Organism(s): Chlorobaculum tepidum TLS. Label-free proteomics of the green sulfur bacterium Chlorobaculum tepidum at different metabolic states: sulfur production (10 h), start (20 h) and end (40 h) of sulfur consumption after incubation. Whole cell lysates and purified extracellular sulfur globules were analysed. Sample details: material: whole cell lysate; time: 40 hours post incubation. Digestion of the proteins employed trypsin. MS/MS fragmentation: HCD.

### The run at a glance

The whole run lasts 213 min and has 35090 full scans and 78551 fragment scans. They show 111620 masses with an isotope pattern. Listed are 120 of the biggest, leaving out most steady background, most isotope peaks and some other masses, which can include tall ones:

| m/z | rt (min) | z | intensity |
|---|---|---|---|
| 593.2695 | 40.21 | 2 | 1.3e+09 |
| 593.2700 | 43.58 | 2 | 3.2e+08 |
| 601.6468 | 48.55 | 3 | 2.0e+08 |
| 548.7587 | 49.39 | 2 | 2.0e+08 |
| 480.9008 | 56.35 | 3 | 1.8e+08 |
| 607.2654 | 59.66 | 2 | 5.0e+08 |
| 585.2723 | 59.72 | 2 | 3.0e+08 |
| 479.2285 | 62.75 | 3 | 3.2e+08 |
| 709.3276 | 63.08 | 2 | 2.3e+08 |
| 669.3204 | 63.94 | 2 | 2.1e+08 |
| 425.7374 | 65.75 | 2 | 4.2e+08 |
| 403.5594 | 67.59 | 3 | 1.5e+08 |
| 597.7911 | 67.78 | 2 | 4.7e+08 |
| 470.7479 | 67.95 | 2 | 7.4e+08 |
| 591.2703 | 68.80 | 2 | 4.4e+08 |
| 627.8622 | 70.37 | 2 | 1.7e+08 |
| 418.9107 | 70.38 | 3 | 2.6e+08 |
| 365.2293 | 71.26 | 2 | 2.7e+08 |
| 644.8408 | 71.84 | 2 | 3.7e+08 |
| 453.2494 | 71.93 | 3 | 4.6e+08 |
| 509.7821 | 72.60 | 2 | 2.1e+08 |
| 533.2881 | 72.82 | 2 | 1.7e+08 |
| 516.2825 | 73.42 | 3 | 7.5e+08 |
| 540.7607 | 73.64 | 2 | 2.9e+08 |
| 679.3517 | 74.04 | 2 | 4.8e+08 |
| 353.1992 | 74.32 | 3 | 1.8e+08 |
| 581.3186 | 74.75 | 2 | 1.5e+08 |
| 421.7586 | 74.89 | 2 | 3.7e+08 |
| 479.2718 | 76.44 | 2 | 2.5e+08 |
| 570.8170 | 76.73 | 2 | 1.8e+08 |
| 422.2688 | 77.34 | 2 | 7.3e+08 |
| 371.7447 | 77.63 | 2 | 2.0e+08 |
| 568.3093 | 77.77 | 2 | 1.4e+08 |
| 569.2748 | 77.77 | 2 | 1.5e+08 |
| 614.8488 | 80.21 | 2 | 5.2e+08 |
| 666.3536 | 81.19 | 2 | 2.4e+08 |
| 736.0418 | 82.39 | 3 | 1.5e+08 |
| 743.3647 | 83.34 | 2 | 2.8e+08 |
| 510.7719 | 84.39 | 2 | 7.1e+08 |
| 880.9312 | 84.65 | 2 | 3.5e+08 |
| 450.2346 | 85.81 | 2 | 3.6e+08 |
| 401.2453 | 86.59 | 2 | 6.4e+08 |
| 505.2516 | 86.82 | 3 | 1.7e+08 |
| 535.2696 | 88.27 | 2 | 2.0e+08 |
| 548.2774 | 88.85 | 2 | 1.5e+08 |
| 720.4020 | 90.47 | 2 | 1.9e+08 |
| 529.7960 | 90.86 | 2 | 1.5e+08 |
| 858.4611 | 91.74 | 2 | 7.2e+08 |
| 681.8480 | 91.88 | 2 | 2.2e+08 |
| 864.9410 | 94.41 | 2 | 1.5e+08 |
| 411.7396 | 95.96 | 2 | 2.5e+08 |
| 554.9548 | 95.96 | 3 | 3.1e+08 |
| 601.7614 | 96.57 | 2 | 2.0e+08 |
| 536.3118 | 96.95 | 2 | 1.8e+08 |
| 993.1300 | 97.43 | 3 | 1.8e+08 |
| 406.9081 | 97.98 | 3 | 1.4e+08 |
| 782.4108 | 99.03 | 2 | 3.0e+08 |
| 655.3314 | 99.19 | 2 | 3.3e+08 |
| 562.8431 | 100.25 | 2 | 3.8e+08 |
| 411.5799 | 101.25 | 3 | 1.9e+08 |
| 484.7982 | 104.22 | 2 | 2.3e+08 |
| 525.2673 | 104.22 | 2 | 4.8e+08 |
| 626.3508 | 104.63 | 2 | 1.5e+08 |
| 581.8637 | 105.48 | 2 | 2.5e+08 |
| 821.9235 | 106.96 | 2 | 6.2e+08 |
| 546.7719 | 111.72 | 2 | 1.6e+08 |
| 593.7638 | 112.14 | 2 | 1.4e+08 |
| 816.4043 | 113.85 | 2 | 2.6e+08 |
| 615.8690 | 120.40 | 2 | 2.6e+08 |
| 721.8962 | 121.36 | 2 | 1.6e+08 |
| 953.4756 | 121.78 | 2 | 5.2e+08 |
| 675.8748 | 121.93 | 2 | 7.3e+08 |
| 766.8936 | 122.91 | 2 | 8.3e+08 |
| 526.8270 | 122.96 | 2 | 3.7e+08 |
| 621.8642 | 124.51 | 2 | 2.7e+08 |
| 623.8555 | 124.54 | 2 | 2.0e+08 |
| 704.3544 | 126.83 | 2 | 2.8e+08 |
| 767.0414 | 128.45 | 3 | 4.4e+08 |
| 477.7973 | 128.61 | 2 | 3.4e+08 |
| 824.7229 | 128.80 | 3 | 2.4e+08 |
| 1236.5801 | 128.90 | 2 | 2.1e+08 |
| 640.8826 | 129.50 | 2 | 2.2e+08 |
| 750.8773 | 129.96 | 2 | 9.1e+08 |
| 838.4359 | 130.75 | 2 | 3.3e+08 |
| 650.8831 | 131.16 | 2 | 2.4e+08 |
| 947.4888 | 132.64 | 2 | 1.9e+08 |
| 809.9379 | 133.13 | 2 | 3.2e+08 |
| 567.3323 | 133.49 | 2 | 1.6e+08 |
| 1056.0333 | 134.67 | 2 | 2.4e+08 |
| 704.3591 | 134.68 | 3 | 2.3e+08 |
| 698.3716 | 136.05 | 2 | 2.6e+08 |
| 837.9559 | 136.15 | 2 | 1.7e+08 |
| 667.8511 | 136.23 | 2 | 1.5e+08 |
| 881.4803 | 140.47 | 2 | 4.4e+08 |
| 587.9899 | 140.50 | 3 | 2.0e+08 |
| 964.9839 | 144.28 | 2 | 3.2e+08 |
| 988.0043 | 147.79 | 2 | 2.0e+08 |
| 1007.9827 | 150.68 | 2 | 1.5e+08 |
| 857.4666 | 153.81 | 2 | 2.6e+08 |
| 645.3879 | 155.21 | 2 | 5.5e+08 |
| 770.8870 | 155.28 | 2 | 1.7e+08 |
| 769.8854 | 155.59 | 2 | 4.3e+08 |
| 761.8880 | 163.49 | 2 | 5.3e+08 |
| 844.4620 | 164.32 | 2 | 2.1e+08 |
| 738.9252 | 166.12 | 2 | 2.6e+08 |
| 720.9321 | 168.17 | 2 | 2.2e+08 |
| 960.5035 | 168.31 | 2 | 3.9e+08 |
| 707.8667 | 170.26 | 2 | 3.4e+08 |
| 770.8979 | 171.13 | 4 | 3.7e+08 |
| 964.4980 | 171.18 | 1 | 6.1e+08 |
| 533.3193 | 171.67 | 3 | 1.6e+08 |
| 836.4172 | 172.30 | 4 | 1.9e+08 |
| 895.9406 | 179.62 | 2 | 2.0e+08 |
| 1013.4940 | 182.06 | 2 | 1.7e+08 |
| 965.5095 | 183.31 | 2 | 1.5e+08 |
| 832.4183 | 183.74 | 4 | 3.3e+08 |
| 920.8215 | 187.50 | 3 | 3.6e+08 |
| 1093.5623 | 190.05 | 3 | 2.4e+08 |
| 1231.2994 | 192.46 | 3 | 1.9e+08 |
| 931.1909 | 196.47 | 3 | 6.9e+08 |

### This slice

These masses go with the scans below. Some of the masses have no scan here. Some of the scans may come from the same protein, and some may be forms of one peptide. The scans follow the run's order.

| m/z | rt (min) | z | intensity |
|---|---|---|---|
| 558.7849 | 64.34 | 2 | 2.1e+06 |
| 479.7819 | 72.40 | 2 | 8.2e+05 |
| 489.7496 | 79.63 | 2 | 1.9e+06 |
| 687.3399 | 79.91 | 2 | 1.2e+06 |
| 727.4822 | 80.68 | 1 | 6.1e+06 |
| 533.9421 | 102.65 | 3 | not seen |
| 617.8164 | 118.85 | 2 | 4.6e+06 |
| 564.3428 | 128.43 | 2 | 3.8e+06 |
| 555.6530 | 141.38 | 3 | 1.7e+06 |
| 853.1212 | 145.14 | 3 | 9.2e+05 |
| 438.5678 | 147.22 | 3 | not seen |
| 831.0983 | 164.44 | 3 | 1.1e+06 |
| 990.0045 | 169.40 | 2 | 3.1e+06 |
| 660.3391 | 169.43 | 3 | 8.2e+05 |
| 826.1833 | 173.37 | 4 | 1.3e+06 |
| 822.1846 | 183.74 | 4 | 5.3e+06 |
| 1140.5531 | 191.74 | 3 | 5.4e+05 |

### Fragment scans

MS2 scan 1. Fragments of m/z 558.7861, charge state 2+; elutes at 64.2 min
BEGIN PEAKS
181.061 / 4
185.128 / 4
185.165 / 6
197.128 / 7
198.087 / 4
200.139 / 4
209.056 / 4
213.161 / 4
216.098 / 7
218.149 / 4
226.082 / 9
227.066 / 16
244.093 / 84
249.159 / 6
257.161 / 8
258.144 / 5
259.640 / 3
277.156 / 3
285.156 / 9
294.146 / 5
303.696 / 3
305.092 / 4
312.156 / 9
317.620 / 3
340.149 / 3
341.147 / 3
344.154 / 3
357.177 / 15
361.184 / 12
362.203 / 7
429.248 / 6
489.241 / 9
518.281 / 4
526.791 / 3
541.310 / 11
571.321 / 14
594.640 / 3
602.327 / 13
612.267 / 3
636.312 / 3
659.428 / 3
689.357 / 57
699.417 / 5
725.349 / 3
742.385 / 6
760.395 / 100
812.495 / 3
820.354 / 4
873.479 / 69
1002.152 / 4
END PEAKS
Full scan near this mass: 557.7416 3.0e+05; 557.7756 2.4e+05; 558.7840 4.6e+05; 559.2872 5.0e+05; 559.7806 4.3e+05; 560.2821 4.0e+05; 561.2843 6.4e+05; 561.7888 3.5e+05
First choice: DQLASLQGER
Reliability: very high, 99%
Peak assignments:
760.395 → y7
244.093 → b2
873.479 → y8
689.357 → y6
227.066 → b2-17
357.177 → b3
602.327 → y5
361.184 → y3
226.082 → b2-18
489.241 → y4
216.098 → a2
742.385 → y7-18
185.128 → internal-LA
340.149 → b3-17
344.154 → y3-17

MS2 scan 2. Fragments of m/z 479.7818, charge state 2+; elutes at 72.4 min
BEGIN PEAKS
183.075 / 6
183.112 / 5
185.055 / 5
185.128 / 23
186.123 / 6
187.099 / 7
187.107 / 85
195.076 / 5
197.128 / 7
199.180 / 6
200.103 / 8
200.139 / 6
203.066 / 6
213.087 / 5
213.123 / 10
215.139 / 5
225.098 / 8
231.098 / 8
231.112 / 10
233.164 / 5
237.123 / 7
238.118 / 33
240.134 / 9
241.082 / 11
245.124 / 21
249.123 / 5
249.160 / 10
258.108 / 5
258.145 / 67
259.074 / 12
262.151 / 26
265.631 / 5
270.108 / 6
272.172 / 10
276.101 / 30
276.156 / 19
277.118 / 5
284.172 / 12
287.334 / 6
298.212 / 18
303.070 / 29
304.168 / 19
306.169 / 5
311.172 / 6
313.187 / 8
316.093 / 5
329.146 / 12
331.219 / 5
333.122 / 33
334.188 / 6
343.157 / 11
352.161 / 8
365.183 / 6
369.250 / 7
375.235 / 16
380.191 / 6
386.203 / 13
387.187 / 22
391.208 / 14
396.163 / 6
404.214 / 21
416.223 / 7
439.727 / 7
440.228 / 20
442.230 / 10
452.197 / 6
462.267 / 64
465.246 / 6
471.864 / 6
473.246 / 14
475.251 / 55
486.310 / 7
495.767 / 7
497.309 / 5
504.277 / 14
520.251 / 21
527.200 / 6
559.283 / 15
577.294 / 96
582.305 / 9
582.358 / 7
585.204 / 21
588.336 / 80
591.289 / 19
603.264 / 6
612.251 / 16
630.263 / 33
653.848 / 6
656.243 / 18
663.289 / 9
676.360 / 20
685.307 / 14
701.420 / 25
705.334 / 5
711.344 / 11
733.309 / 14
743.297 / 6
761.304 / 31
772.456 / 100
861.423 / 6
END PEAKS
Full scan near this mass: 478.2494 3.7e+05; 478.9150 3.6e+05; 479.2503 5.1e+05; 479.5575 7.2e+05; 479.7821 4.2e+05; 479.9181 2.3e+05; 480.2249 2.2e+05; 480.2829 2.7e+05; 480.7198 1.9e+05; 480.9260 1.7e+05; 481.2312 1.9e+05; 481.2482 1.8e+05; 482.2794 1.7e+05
First choice: SVAILAQEK
Reliability: very high, 99%
Peak assignments:
772.456 → y7
187.107 → b2
588.336 → y5
258.145 → b3
475.251 → y4
701.420 → y6
387.187 → y3-17
404.214 → y3
276.156 → y2
298.212 → internal-AIL
386.203 → y3-18
329.146 → internal-AQE
442.230 → internal-LAQE
240.134 → b3-18
313.187 → internal-LAQ
369.250 → internal-AILA
Apparently also in the isolation window: FSHGGSGMVDSISR [z=3] - y2 262.151, y3 375.235, y4 462.267, y5 577.294, b7 630.263, y6 676.360, b8 761.304

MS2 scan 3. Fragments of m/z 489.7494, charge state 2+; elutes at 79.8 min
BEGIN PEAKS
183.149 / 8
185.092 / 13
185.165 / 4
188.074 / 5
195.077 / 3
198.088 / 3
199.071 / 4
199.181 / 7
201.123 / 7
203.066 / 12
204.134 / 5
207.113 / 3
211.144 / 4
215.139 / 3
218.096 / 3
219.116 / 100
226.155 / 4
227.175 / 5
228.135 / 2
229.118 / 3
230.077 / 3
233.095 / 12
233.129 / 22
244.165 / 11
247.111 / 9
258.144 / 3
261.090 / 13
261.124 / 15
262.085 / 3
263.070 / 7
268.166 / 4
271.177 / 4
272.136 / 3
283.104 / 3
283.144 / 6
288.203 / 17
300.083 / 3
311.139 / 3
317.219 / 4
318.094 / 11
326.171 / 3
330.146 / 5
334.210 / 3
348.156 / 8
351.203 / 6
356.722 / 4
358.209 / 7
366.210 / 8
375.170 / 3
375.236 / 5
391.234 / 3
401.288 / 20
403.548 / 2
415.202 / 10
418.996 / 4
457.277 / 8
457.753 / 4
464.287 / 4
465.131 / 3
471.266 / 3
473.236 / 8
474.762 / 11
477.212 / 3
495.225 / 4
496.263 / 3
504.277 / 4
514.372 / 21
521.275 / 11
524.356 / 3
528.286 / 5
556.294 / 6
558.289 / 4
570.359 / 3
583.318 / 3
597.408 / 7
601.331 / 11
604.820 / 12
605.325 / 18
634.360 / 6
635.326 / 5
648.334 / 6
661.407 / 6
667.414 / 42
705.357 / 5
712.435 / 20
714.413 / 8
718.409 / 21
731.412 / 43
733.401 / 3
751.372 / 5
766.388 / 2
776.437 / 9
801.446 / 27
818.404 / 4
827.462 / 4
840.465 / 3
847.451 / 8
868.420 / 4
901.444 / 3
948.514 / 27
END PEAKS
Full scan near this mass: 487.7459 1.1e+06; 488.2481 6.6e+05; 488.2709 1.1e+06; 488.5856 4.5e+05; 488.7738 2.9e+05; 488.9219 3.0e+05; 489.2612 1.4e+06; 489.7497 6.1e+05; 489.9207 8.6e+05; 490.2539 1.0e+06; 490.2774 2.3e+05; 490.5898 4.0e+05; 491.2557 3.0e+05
First choice: SDDM(+15.99)LIIR
Reliability: high, 90%
Peak assignments:
514.372 → y4
401.288 → y3
712.435 → y6-64
288.203 → y2
203.066 → b2
318.094 → b3
776.437 → y6
597.408 → y5-64
661.407 → y5
827.462 → y7-64
271.177 → y2-17
457.753 → precursor-64^2+
300.083 → b3-18
465.131 → b4
Apparently also in the isolation window: TASPYFSIKDNPK [z=3] - y2 244.165, y3 358.209, y4 473.236, y5 601.331, y6 714.413, y7 801.446, y8 948.514

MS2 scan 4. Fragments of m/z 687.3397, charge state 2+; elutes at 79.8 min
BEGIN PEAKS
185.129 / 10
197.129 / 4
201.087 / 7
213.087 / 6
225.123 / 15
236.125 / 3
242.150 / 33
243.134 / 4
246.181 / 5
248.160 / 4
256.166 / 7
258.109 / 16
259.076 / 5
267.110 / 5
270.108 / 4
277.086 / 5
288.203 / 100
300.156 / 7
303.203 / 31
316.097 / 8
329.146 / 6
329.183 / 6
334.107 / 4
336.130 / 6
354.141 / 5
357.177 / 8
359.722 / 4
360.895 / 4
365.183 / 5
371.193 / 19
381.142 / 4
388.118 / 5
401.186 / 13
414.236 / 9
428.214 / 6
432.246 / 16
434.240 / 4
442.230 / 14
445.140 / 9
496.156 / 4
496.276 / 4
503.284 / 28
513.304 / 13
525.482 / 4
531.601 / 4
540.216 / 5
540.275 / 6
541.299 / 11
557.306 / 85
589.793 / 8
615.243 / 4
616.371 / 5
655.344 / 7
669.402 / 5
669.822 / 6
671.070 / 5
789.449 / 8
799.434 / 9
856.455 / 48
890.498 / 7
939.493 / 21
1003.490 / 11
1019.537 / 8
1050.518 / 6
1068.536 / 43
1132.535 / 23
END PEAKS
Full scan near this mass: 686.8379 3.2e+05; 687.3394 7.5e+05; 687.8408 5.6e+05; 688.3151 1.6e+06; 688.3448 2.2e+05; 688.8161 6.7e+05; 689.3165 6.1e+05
First choice: LQEM(+15.99)GIEPGDIR
Reliability: very high, 99%
Peak assignments:
288.203 → y2
557.306 → y5
856.455 → y8
1068.536 → y10-64
242.150 → b2
1132.535 → y10
939.493 → y9-64
371.193 → b3
258.109 → internal-QE
225.123 → b2-17
1003.490 → y9
799.434 → y7
316.097 → internal-EM(+15.99)G-18
300.156 → internal-GIE
655.344 → precursor-64^2+
540.275 → y5-17
259.076 → internal-EM(+15.99)-18
277.086 → internal-EM(+15.99)
334.107 → internal-EM(+15.99)G
243.134 → internal-IE
270.108 → internal-PGD

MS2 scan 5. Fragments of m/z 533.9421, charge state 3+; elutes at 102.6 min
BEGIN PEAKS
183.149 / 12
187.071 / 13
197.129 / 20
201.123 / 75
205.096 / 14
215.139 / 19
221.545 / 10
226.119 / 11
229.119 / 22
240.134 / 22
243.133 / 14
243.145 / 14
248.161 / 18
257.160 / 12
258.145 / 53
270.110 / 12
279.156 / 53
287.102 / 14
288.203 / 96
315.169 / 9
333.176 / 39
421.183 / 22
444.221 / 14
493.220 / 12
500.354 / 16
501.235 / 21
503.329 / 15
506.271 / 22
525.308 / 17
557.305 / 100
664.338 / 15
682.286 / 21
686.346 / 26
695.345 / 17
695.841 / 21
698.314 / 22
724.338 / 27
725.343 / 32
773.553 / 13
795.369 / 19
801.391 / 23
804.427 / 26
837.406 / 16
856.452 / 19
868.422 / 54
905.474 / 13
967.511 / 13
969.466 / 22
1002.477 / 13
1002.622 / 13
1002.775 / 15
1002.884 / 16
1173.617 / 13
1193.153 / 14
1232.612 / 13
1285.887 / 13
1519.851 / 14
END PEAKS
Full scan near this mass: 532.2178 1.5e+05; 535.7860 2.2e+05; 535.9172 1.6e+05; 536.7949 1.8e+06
Compared with scan 4, the neutral mass is about 226.14 Da heavier. Recurring here: that scan's y2, y5 and y8.
First choice: NKLQEMGIEPGDIR
Reliability: high, 90%
Peak assignments:
557.305 → y5
288.203 → y2
279.156 → y5^2+
686.346 → y6
801.391 → b7
856.452 → y8
243.145 → b2
270.110 → internal-PGD
226.119 → b2-17

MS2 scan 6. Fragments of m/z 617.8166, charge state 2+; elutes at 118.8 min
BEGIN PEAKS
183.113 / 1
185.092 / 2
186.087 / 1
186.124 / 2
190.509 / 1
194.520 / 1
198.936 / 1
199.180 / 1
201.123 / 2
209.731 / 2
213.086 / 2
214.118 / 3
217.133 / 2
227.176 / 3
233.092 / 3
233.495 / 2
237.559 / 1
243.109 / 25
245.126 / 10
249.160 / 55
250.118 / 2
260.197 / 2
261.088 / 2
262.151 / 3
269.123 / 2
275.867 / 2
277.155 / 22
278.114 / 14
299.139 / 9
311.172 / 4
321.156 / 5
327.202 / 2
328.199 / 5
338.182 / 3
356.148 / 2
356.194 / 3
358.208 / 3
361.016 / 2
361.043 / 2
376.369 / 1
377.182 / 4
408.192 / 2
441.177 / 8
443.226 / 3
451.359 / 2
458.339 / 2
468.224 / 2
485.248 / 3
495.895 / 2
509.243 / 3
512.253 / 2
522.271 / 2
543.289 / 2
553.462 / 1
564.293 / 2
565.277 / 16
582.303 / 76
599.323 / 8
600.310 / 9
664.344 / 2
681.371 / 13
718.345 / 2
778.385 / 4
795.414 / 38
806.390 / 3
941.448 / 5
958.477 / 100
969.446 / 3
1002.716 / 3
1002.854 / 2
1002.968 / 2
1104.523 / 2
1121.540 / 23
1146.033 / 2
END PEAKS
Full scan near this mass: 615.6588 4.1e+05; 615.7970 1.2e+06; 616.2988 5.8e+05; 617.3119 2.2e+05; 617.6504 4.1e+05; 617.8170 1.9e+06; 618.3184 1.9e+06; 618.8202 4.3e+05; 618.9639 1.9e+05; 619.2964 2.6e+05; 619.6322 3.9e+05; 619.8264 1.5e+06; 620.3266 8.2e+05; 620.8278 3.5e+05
First choice: IYYNVPFYR
Reliability: very high, 99%
Peak assignments:
958.477 → y7
582.303 → y4
249.160 → a2
795.414 → y6
1121.540 → y8
277.155 → b2
565.277 → y4-17
278.114 → internal-YN
681.371 → y5
245.126 → internal-PF
441.177 → internal-YYN
941.448 → y7-17
321.156 → y2-17
778.385 → y6-17
377.182 → internal-YNV
311.172 → internal-NVP
485.248 → y3
338.182 → y2
214.118 → internal-NV
217.133 → internal-PF-28
186.124 → internal-NV-28
1104.523 → y8-17
664.344 → y5-17
408.192 → internal-PFY
468.224 → y3-17
564.293 → y4-18
250.118 → internal-YN-28

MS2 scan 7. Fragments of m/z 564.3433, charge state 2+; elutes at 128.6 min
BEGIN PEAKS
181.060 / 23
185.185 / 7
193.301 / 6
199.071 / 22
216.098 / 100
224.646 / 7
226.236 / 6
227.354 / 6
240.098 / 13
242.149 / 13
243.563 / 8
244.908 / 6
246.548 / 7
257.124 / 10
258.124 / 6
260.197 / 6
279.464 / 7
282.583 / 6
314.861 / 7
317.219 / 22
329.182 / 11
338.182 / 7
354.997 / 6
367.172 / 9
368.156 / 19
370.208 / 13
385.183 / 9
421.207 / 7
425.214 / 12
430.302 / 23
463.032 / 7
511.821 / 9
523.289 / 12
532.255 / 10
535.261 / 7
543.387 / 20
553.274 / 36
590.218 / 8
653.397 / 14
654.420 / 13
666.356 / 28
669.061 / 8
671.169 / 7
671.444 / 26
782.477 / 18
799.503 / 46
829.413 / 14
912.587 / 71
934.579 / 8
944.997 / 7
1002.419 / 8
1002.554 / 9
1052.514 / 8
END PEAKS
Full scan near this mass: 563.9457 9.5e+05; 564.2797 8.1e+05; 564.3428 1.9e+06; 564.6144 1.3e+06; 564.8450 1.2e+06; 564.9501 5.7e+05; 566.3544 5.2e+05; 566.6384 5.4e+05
First choice: SQIQQLLGIK
Reliability: very high, 99%
Peak assignments:
216.098 → b2
912.587 → y8
799.503 → y7
671.444 → y6
430.302 → y4
199.071 → b2-17
317.219 → y3
543.387 → y5
782.477 → y7-17
242.149 → internal-QI
654.420 → y6-17
370.208 → internal-QIQ
329.182 → b3
260.197 → y2
Apparently also in the isolation window: QQQFLSEYLQSYR [z=3] - b2 257.124, y2 338.182, b3 385.183, y3 425.214, b4 532.255, y4 553.274, y5 666.356

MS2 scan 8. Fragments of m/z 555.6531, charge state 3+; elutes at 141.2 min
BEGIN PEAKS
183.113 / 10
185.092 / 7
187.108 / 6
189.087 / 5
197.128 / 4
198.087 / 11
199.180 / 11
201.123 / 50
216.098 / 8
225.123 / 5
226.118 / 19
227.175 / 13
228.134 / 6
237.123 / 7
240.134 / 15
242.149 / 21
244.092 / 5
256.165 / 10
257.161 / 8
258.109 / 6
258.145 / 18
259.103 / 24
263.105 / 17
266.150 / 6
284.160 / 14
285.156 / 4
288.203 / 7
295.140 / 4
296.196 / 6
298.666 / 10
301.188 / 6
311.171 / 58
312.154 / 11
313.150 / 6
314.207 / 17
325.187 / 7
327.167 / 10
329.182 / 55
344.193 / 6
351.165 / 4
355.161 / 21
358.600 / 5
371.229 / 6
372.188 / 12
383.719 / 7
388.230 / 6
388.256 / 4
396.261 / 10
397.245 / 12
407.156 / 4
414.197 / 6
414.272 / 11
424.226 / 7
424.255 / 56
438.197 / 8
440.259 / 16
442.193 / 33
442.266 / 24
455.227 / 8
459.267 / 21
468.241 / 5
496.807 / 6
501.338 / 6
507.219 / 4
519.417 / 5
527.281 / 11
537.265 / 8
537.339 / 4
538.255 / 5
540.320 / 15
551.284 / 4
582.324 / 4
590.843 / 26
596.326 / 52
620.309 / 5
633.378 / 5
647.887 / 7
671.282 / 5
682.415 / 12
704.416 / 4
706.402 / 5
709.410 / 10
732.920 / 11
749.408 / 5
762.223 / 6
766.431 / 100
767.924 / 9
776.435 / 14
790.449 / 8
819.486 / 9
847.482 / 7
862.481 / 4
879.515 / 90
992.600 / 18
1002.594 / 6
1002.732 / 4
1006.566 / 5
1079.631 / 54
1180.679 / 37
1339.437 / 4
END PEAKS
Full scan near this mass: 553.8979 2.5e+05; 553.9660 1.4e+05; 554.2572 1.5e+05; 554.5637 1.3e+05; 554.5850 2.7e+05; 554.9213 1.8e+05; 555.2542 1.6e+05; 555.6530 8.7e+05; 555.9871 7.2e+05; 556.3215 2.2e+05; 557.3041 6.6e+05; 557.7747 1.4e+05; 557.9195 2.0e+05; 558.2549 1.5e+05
First choice: ISGNLTSILGLHANVR
Reliability: very high, 99%
Peak assignments:
766.431 → y7
879.515 → y8
311.171 → internal-NLT-18
329.182 → internal-NLT
1079.631 → y10
596.326 → y5
201.123 → b2
1180.679 → y11
590.843 → y11^2+
259.103 → internal-SGN
459.267 → y4
355.161 → b4-17
258.145 → b3
992.600 → y9
314.207 → internal-SIL
440.259 → y8^2+
540.320 → y10^2+
240.134 → b3-18
776.435 → y15^2+
227.175 → internal-IL
372.188 → b4
199.180 → internal-IL-28
732.920 → y14^2+
298.666 → y5^2+
709.410 → y6
183.113 → b2-18
767.924 → y15-17^2+
257.161 → y2-17
383.719 → y7^2+
496.807 → y9^2+
344.193 → a4
228.134 → internal-NL
296.196 → internal-SIL-18
371.229 → internal-SILG
388.230 → y3
189.087 → internal-TS
468.241 → b5-17
749.408 → y7-17
285.156 → internal-GNL
582.324 → y11-17^2+
862.481 → y8-17

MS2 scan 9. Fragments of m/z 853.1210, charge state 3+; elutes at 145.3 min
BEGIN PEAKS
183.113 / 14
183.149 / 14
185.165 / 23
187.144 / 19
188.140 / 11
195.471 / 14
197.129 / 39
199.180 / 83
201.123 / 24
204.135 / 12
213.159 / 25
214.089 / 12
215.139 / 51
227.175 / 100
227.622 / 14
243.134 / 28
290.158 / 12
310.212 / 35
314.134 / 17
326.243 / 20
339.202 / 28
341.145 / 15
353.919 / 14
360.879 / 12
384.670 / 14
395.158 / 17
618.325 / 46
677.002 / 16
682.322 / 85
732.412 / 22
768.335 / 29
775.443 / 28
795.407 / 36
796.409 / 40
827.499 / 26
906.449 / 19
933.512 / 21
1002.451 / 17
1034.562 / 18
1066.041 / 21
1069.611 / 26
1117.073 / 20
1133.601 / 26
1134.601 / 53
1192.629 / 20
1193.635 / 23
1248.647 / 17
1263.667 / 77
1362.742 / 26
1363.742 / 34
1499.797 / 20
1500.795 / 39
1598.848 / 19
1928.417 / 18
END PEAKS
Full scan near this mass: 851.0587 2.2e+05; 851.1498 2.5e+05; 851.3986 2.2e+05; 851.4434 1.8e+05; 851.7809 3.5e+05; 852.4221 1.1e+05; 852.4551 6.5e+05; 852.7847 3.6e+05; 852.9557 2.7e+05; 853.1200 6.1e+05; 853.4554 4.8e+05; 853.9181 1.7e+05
First choice: LLVTPDTSMVHVASATGTPVAGLYR as its M+1 isotope
Reliability: high, 90%
Peak assignments:
227.175 → b2
199.180 → a2
1263.667 → y13
1500.795 → y15 iso1
1363.742 → y14 iso1
775.443 → y7
1362.742 → y14
1193.635 → y12 iso1
933.512 → y9
1192.629 → y12
326.243 → b3
1499.797 → y15
1598.848 → y16
1034.562 → y10
314.134 → internal-TPD

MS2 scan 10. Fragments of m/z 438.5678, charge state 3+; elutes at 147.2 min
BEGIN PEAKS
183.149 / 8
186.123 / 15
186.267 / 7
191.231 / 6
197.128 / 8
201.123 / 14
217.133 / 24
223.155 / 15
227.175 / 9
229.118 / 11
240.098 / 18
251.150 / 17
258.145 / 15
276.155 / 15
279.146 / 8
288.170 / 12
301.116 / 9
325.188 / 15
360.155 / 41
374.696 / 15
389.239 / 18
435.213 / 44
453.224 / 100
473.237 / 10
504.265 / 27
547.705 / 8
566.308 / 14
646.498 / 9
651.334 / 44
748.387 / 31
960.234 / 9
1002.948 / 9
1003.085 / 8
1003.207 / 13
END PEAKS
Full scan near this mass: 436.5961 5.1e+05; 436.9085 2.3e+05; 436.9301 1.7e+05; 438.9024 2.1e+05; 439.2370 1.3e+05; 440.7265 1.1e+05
First choice: no peptide assigned

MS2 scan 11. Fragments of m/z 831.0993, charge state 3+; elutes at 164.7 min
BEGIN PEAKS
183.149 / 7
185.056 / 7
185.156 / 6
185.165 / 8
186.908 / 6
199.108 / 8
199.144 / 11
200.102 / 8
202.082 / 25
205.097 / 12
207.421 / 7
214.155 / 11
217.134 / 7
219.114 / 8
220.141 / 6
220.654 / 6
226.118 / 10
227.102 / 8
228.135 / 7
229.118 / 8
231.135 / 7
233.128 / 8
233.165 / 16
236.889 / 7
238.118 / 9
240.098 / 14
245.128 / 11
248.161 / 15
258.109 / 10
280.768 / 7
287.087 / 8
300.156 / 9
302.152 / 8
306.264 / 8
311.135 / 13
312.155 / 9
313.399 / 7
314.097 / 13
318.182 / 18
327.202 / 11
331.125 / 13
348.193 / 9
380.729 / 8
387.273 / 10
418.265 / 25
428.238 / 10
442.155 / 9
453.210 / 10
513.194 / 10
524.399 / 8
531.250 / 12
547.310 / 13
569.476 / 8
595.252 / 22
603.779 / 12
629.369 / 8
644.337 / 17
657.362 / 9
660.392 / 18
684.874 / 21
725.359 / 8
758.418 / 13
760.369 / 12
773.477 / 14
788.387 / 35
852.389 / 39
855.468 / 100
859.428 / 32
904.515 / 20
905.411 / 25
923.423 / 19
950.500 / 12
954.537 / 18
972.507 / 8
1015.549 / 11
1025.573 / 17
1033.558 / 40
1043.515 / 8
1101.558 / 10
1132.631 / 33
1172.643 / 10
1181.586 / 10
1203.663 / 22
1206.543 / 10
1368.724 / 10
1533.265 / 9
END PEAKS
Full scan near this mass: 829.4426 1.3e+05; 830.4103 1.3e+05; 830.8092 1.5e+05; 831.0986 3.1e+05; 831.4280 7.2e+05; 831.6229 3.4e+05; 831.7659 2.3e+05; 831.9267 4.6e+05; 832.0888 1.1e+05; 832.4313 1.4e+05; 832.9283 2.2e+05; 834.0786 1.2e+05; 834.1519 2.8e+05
First choice: QDLRDNYPFGLFAVPQQDIVR
Reliability: high, 90%
Peak assignments:
855.468 → y7
905.411 → b7
954.537 → y8
318.182 → internal-FGL
1025.573 → y9
758.418 → y6
760.369 → b13-18^2+
603.779 → b10^2+
453.210 → b7^2+
1172.643 → y10
428.238 → y7^2+
1206.543 → b10
387.273 → y3
302.152 → internal-PFG
Apparently also in the isolation window: SNEQAVEMILEGITK [z=2] - b2 202.082, y2 248.161, b3 331.125, y4 418.265, y5 547.310, y6 660.392, y7 773.477, y8 904.515, y9 1033.558, y10 1132.631, y11 1203.663

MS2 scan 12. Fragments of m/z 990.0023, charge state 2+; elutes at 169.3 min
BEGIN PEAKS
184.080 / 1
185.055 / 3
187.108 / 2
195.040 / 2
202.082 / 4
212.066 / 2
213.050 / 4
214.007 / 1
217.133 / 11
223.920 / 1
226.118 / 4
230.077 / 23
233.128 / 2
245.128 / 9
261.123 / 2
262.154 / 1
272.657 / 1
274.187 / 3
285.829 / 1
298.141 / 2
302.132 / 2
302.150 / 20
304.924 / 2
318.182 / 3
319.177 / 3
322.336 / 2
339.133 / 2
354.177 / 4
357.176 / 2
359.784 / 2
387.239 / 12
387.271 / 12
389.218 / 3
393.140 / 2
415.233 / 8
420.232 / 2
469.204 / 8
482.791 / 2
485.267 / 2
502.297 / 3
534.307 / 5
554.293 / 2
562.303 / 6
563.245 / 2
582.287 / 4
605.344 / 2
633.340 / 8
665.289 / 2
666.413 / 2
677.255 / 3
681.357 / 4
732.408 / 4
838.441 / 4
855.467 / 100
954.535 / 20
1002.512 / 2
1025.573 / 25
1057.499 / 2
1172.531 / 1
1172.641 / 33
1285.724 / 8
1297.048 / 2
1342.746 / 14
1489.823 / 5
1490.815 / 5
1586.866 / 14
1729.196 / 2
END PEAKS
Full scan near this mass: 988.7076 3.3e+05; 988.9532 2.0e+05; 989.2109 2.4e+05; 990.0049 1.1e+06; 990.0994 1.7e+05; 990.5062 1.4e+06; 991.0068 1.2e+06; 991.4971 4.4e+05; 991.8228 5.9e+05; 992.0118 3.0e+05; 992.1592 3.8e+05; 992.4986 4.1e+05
Compared with scan 11, this peptide measures about 512.29 Da lighter. Recurring here: that scan's y3, y7, y8, y9 and y10.
First choice: DNYPFGLFAVPQQDIVR
Reliability: very high, 99%
Peak assignments:
855.467 → y7
1172.641 → y10
1025.573 → y9
230.077 → b2
954.535 → y8
302.150 → internal-PFG
1342.746 → y12
1586.866 → y14
387.271 → y3
217.133 → internal-PF-28
245.128 → internal-PF
415.233 → internal-PFGL
469.204 → internal-PQQD
633.340 → internal-PFGLFA
1285.724 → y11
562.303 → internal-PFGLF
1490.815 → y13 iso1
1489.823 → y13
226.118 → internal-PQ
838.441 → y7-17
213.050 → b2-17
582.287 → internal-PQQDI
202.082 → a2
354.177 → internal-PQQ
681.357 → internal-PQQDIV
274.187 → y2
318.182 → internal-FGL
677.255 → b6-17
502.297 → y4
389.218 → internal-GLFA
393.140 → b3
261.123 → internal-YP
212.066 → b2-18
357.176 → internal-QDI
233.128 → internal-YP-28
485.267 → y4-17

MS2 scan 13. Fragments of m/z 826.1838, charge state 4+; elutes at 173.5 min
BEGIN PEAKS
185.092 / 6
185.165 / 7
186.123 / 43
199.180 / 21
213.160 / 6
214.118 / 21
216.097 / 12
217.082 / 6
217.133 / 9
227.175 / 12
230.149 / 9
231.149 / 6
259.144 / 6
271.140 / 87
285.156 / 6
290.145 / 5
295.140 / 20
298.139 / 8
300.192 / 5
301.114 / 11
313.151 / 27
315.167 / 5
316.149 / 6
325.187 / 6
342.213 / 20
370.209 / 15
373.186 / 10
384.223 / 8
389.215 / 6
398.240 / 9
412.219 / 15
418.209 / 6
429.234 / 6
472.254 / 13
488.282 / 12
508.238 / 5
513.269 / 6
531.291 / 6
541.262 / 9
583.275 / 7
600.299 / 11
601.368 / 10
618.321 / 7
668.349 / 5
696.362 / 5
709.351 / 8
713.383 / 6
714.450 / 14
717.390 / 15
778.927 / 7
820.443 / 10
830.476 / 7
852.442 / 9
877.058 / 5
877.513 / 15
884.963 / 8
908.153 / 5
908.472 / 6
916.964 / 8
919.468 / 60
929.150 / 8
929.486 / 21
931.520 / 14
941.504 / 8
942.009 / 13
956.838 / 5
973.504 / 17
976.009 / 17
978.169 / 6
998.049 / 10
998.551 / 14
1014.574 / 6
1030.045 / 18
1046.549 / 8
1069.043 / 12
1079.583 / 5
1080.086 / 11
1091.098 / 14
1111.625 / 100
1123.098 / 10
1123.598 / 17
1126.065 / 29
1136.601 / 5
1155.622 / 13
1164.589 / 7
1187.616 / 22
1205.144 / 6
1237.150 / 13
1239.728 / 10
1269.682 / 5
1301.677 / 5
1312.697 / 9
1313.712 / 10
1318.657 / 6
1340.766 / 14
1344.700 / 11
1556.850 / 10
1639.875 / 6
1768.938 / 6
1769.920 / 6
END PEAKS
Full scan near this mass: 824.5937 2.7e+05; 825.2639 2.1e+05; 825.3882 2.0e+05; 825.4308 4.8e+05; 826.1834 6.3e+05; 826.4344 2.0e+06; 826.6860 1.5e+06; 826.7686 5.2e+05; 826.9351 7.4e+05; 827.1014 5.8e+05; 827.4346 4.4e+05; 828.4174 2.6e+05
First choice: GVNVFPSQVESVLLEM(+15.99)SETKPHYLLVVDR
Reliability: very high, 99%
Peak assignments:
1111.625 → y9
271.140 → b3
313.151 → internal-PSQ
1187.616 → y20^2+
929.486 → y24^3+ iso1
342.213 → a4
295.140 → internal-PSQ-18
1030.045 → y17^2+
973.504 → y16^2+
1123.598 → y19^2+ iso1
370.209 → b4
877.513 → y7
412.219 → internal-PSQV
714.450 → y6
1340.766 → y11
1091.098 → y19-64^2+
998.551 → y17-64^2+ iso1
1237.150 → y21^2+
942.009 → y16-64^2+ iso1
1155.622 → y20-64^2+
488.282 → y4
1080.086 → y18^2+ iso1
1344.700 → y23^2+
820.443 → y14-64^2+
998.049 → y17-64^2+
1556.850 → y13
1123.098 → y19^2+
601.368 → y5
1239.728 → y10
541.262 → internal-PSQVE
852.442 → y14^2+
1312.697 → y23-64^2+
298.139 → internal-VES-18
941.504 → y16-64^2+
884.963 → y15-64^2+
916.964 → y15^2+
929.150 → y24^3+
778.927 → y13^2+
1014.574 → y8
316.149 → internal-VES
978.169 → y25^3+
389.215 → y3
1639.875 → y14-64
429.234 → internal-ESVL
315.167 → internal-SQV
300.192 → internal-SVL
1079.583 → y18^2+
290.145 → y2

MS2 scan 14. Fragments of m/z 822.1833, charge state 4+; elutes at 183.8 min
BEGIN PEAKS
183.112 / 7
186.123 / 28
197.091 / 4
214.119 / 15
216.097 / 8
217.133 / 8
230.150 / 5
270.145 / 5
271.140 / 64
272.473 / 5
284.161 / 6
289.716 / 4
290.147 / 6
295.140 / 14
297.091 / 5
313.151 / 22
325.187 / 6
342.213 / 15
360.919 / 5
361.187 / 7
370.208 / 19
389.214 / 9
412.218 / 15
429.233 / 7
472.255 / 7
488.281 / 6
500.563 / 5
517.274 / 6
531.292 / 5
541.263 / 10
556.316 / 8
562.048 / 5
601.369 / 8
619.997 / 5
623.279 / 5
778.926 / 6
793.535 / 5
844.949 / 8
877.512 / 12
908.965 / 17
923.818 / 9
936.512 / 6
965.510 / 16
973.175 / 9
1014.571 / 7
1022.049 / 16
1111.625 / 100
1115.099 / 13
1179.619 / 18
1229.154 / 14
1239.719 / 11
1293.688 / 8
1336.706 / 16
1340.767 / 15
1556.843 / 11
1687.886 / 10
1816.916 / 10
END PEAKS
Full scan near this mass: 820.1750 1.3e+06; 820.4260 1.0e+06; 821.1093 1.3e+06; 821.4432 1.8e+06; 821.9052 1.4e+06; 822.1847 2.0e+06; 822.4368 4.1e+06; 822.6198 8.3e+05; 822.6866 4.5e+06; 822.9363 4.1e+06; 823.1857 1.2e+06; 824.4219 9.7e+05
Compared with scan 13, this peptide measures about 16.00 Da lighter. Shared peaks include scan 13's y5, y7, y8, y9, y10, y11, y13 and y13^2+. Moved by the same mass, divided by the ion's charge: scan 13's y15^2+ to 908.965, y16^2+ to 965.510, y17^2+ to 1022.049, y19^2+ to 1115.099, y20^2+ to 1179.619.
First choice: GVNVFPSQVESVLLEMSETKPHYLLVVDR
Reliability: very high, 99%
Peak assignments:
1111.625 → y9
271.140 → b3
186.123 → internal-VN-28
313.151 → internal-PSQ
370.208 → b4
1179.619 → y20^2+
908.965 → y15^2+
965.510 → y16^2+
1022.049 → y17^2+
1336.706 → y23^2+
342.213 → a4
412.218 → internal-PSQV
214.119 → internal-VN
1340.767 → y11
295.140 → internal-PSQ-18
1229.154 → y21^2+
1115.099 → y19^2+
877.512 → y7
1239.719 → y10
1556.843 → y13
1816.916 → b17
1687.886 → y14
541.263 → internal-PSQVE
389.214 → y3
923.818 → y24^3+
601.369 → y5
216.097 → internal-SQ
556.316 → y9^2+
429.233 → internal-ESVL
1014.571 → y8
361.187 → internal-NVF
290.147 → y2
488.281 → y4
778.926 → y13^2+
517.274 → b5
230.150 → internal-TK

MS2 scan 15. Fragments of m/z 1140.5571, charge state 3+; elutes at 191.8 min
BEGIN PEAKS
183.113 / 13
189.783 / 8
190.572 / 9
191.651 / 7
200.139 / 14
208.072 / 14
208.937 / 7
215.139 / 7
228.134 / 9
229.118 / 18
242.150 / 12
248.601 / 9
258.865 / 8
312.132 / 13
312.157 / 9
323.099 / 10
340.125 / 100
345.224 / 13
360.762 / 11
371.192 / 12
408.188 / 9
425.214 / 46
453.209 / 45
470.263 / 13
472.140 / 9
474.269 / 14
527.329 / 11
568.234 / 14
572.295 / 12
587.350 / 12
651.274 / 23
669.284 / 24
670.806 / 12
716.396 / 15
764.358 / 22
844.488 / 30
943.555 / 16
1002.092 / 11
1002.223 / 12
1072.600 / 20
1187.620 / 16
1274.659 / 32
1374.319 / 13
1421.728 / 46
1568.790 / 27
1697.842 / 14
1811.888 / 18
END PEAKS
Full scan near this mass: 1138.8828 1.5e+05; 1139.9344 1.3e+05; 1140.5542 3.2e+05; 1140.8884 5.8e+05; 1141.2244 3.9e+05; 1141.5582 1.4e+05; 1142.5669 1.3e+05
First choice: (-17.03)-QNNLDTLEIQVEVEDQFFSDEVKELEGLR
Reliability: very high, 99%
Peak assignments:
340.125 → b3
425.214 → a4
1421.728 → y12
453.209 → b4
1274.659 → y11
844.488 → y7
1568.790 → y13
669.284 → b6
651.274 → b6-18
764.358 → b7-18
1072.600 → y9
1811.888 → y15
229.118 → internal-LD
1187.620 → y10
943.555 → y8
716.396 → y6
208.072 → b2-18
568.234 → b5
474.269 → y4
200.139 → internal-NL-28
345.224 → y3
312.132 → a3
470.263 → internal-EIQV
242.150 → internal-IQ
587.350 → y5
371.192 → internal-EIQ
323.099 → b3-17
228.134 → internal-NL
215.139 → internal-TL

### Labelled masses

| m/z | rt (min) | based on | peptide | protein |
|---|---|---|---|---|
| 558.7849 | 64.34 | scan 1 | DQLASLQGER | paaK |
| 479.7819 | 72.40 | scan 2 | SVAILAQEK | Heptosyltransferase (Q8KFV0) |
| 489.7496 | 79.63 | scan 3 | SDDM(+15.99)LIIR | paaK |
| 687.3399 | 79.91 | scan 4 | LQEM(+15.99)GIEPGDIR | paaK |
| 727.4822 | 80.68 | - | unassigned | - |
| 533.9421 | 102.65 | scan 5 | NKLQEMGIEPGDIR | paaK |
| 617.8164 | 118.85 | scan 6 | IYYNVPFYR | paaK |
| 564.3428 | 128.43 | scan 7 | SQIQQLLGIK | paaK |
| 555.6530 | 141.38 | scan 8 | ISGNLTSILGLHANVR | paaK |
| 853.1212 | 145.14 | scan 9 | LLVTPDTSMVHVASATGTPVAGLYR as its M+1 isotope | Heptosyltransferase (Q8KFV0) |
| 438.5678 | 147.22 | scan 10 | unassigned | - |
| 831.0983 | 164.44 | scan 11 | QDLRDNYPFGLFAVPQQDIVR | paaK |
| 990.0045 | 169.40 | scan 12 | DNYPFGLFAVPQQDIVR | paaK |
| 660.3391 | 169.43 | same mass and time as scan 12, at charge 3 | DNYPFGLFAVPQQDIVR | paaK |
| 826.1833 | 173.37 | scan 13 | GVNVFPSQVESVLLEM(+15.99)SETKPHYLLVVDR | paaK |
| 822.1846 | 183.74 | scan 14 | GVNVFPSQVESVLLEMSETKPHYLLVVDR | paaK |
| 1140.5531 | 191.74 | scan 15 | (-17.03)-QNNLDTLEIQVEVEDQFFSDEVKELEGLR | paaK |

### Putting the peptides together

- Scans 1, 3, 4, 5, 6, 7, 8, 11, 12, 13, 14 and 15: 11 peptides of Phenylacetate-coenzyme A ligase (paaK, Q8KG56). These scans cover residues 13-22, 30-52, 66-86, 220-229, 326-391 and 394-409 of its 439 residues.
- Scans 2 and 9: 2 peptides of Heptosyltransferase (CT0221, Q8KFV0). These scans cover residues 138-146 and 380-404 of its 454 residues.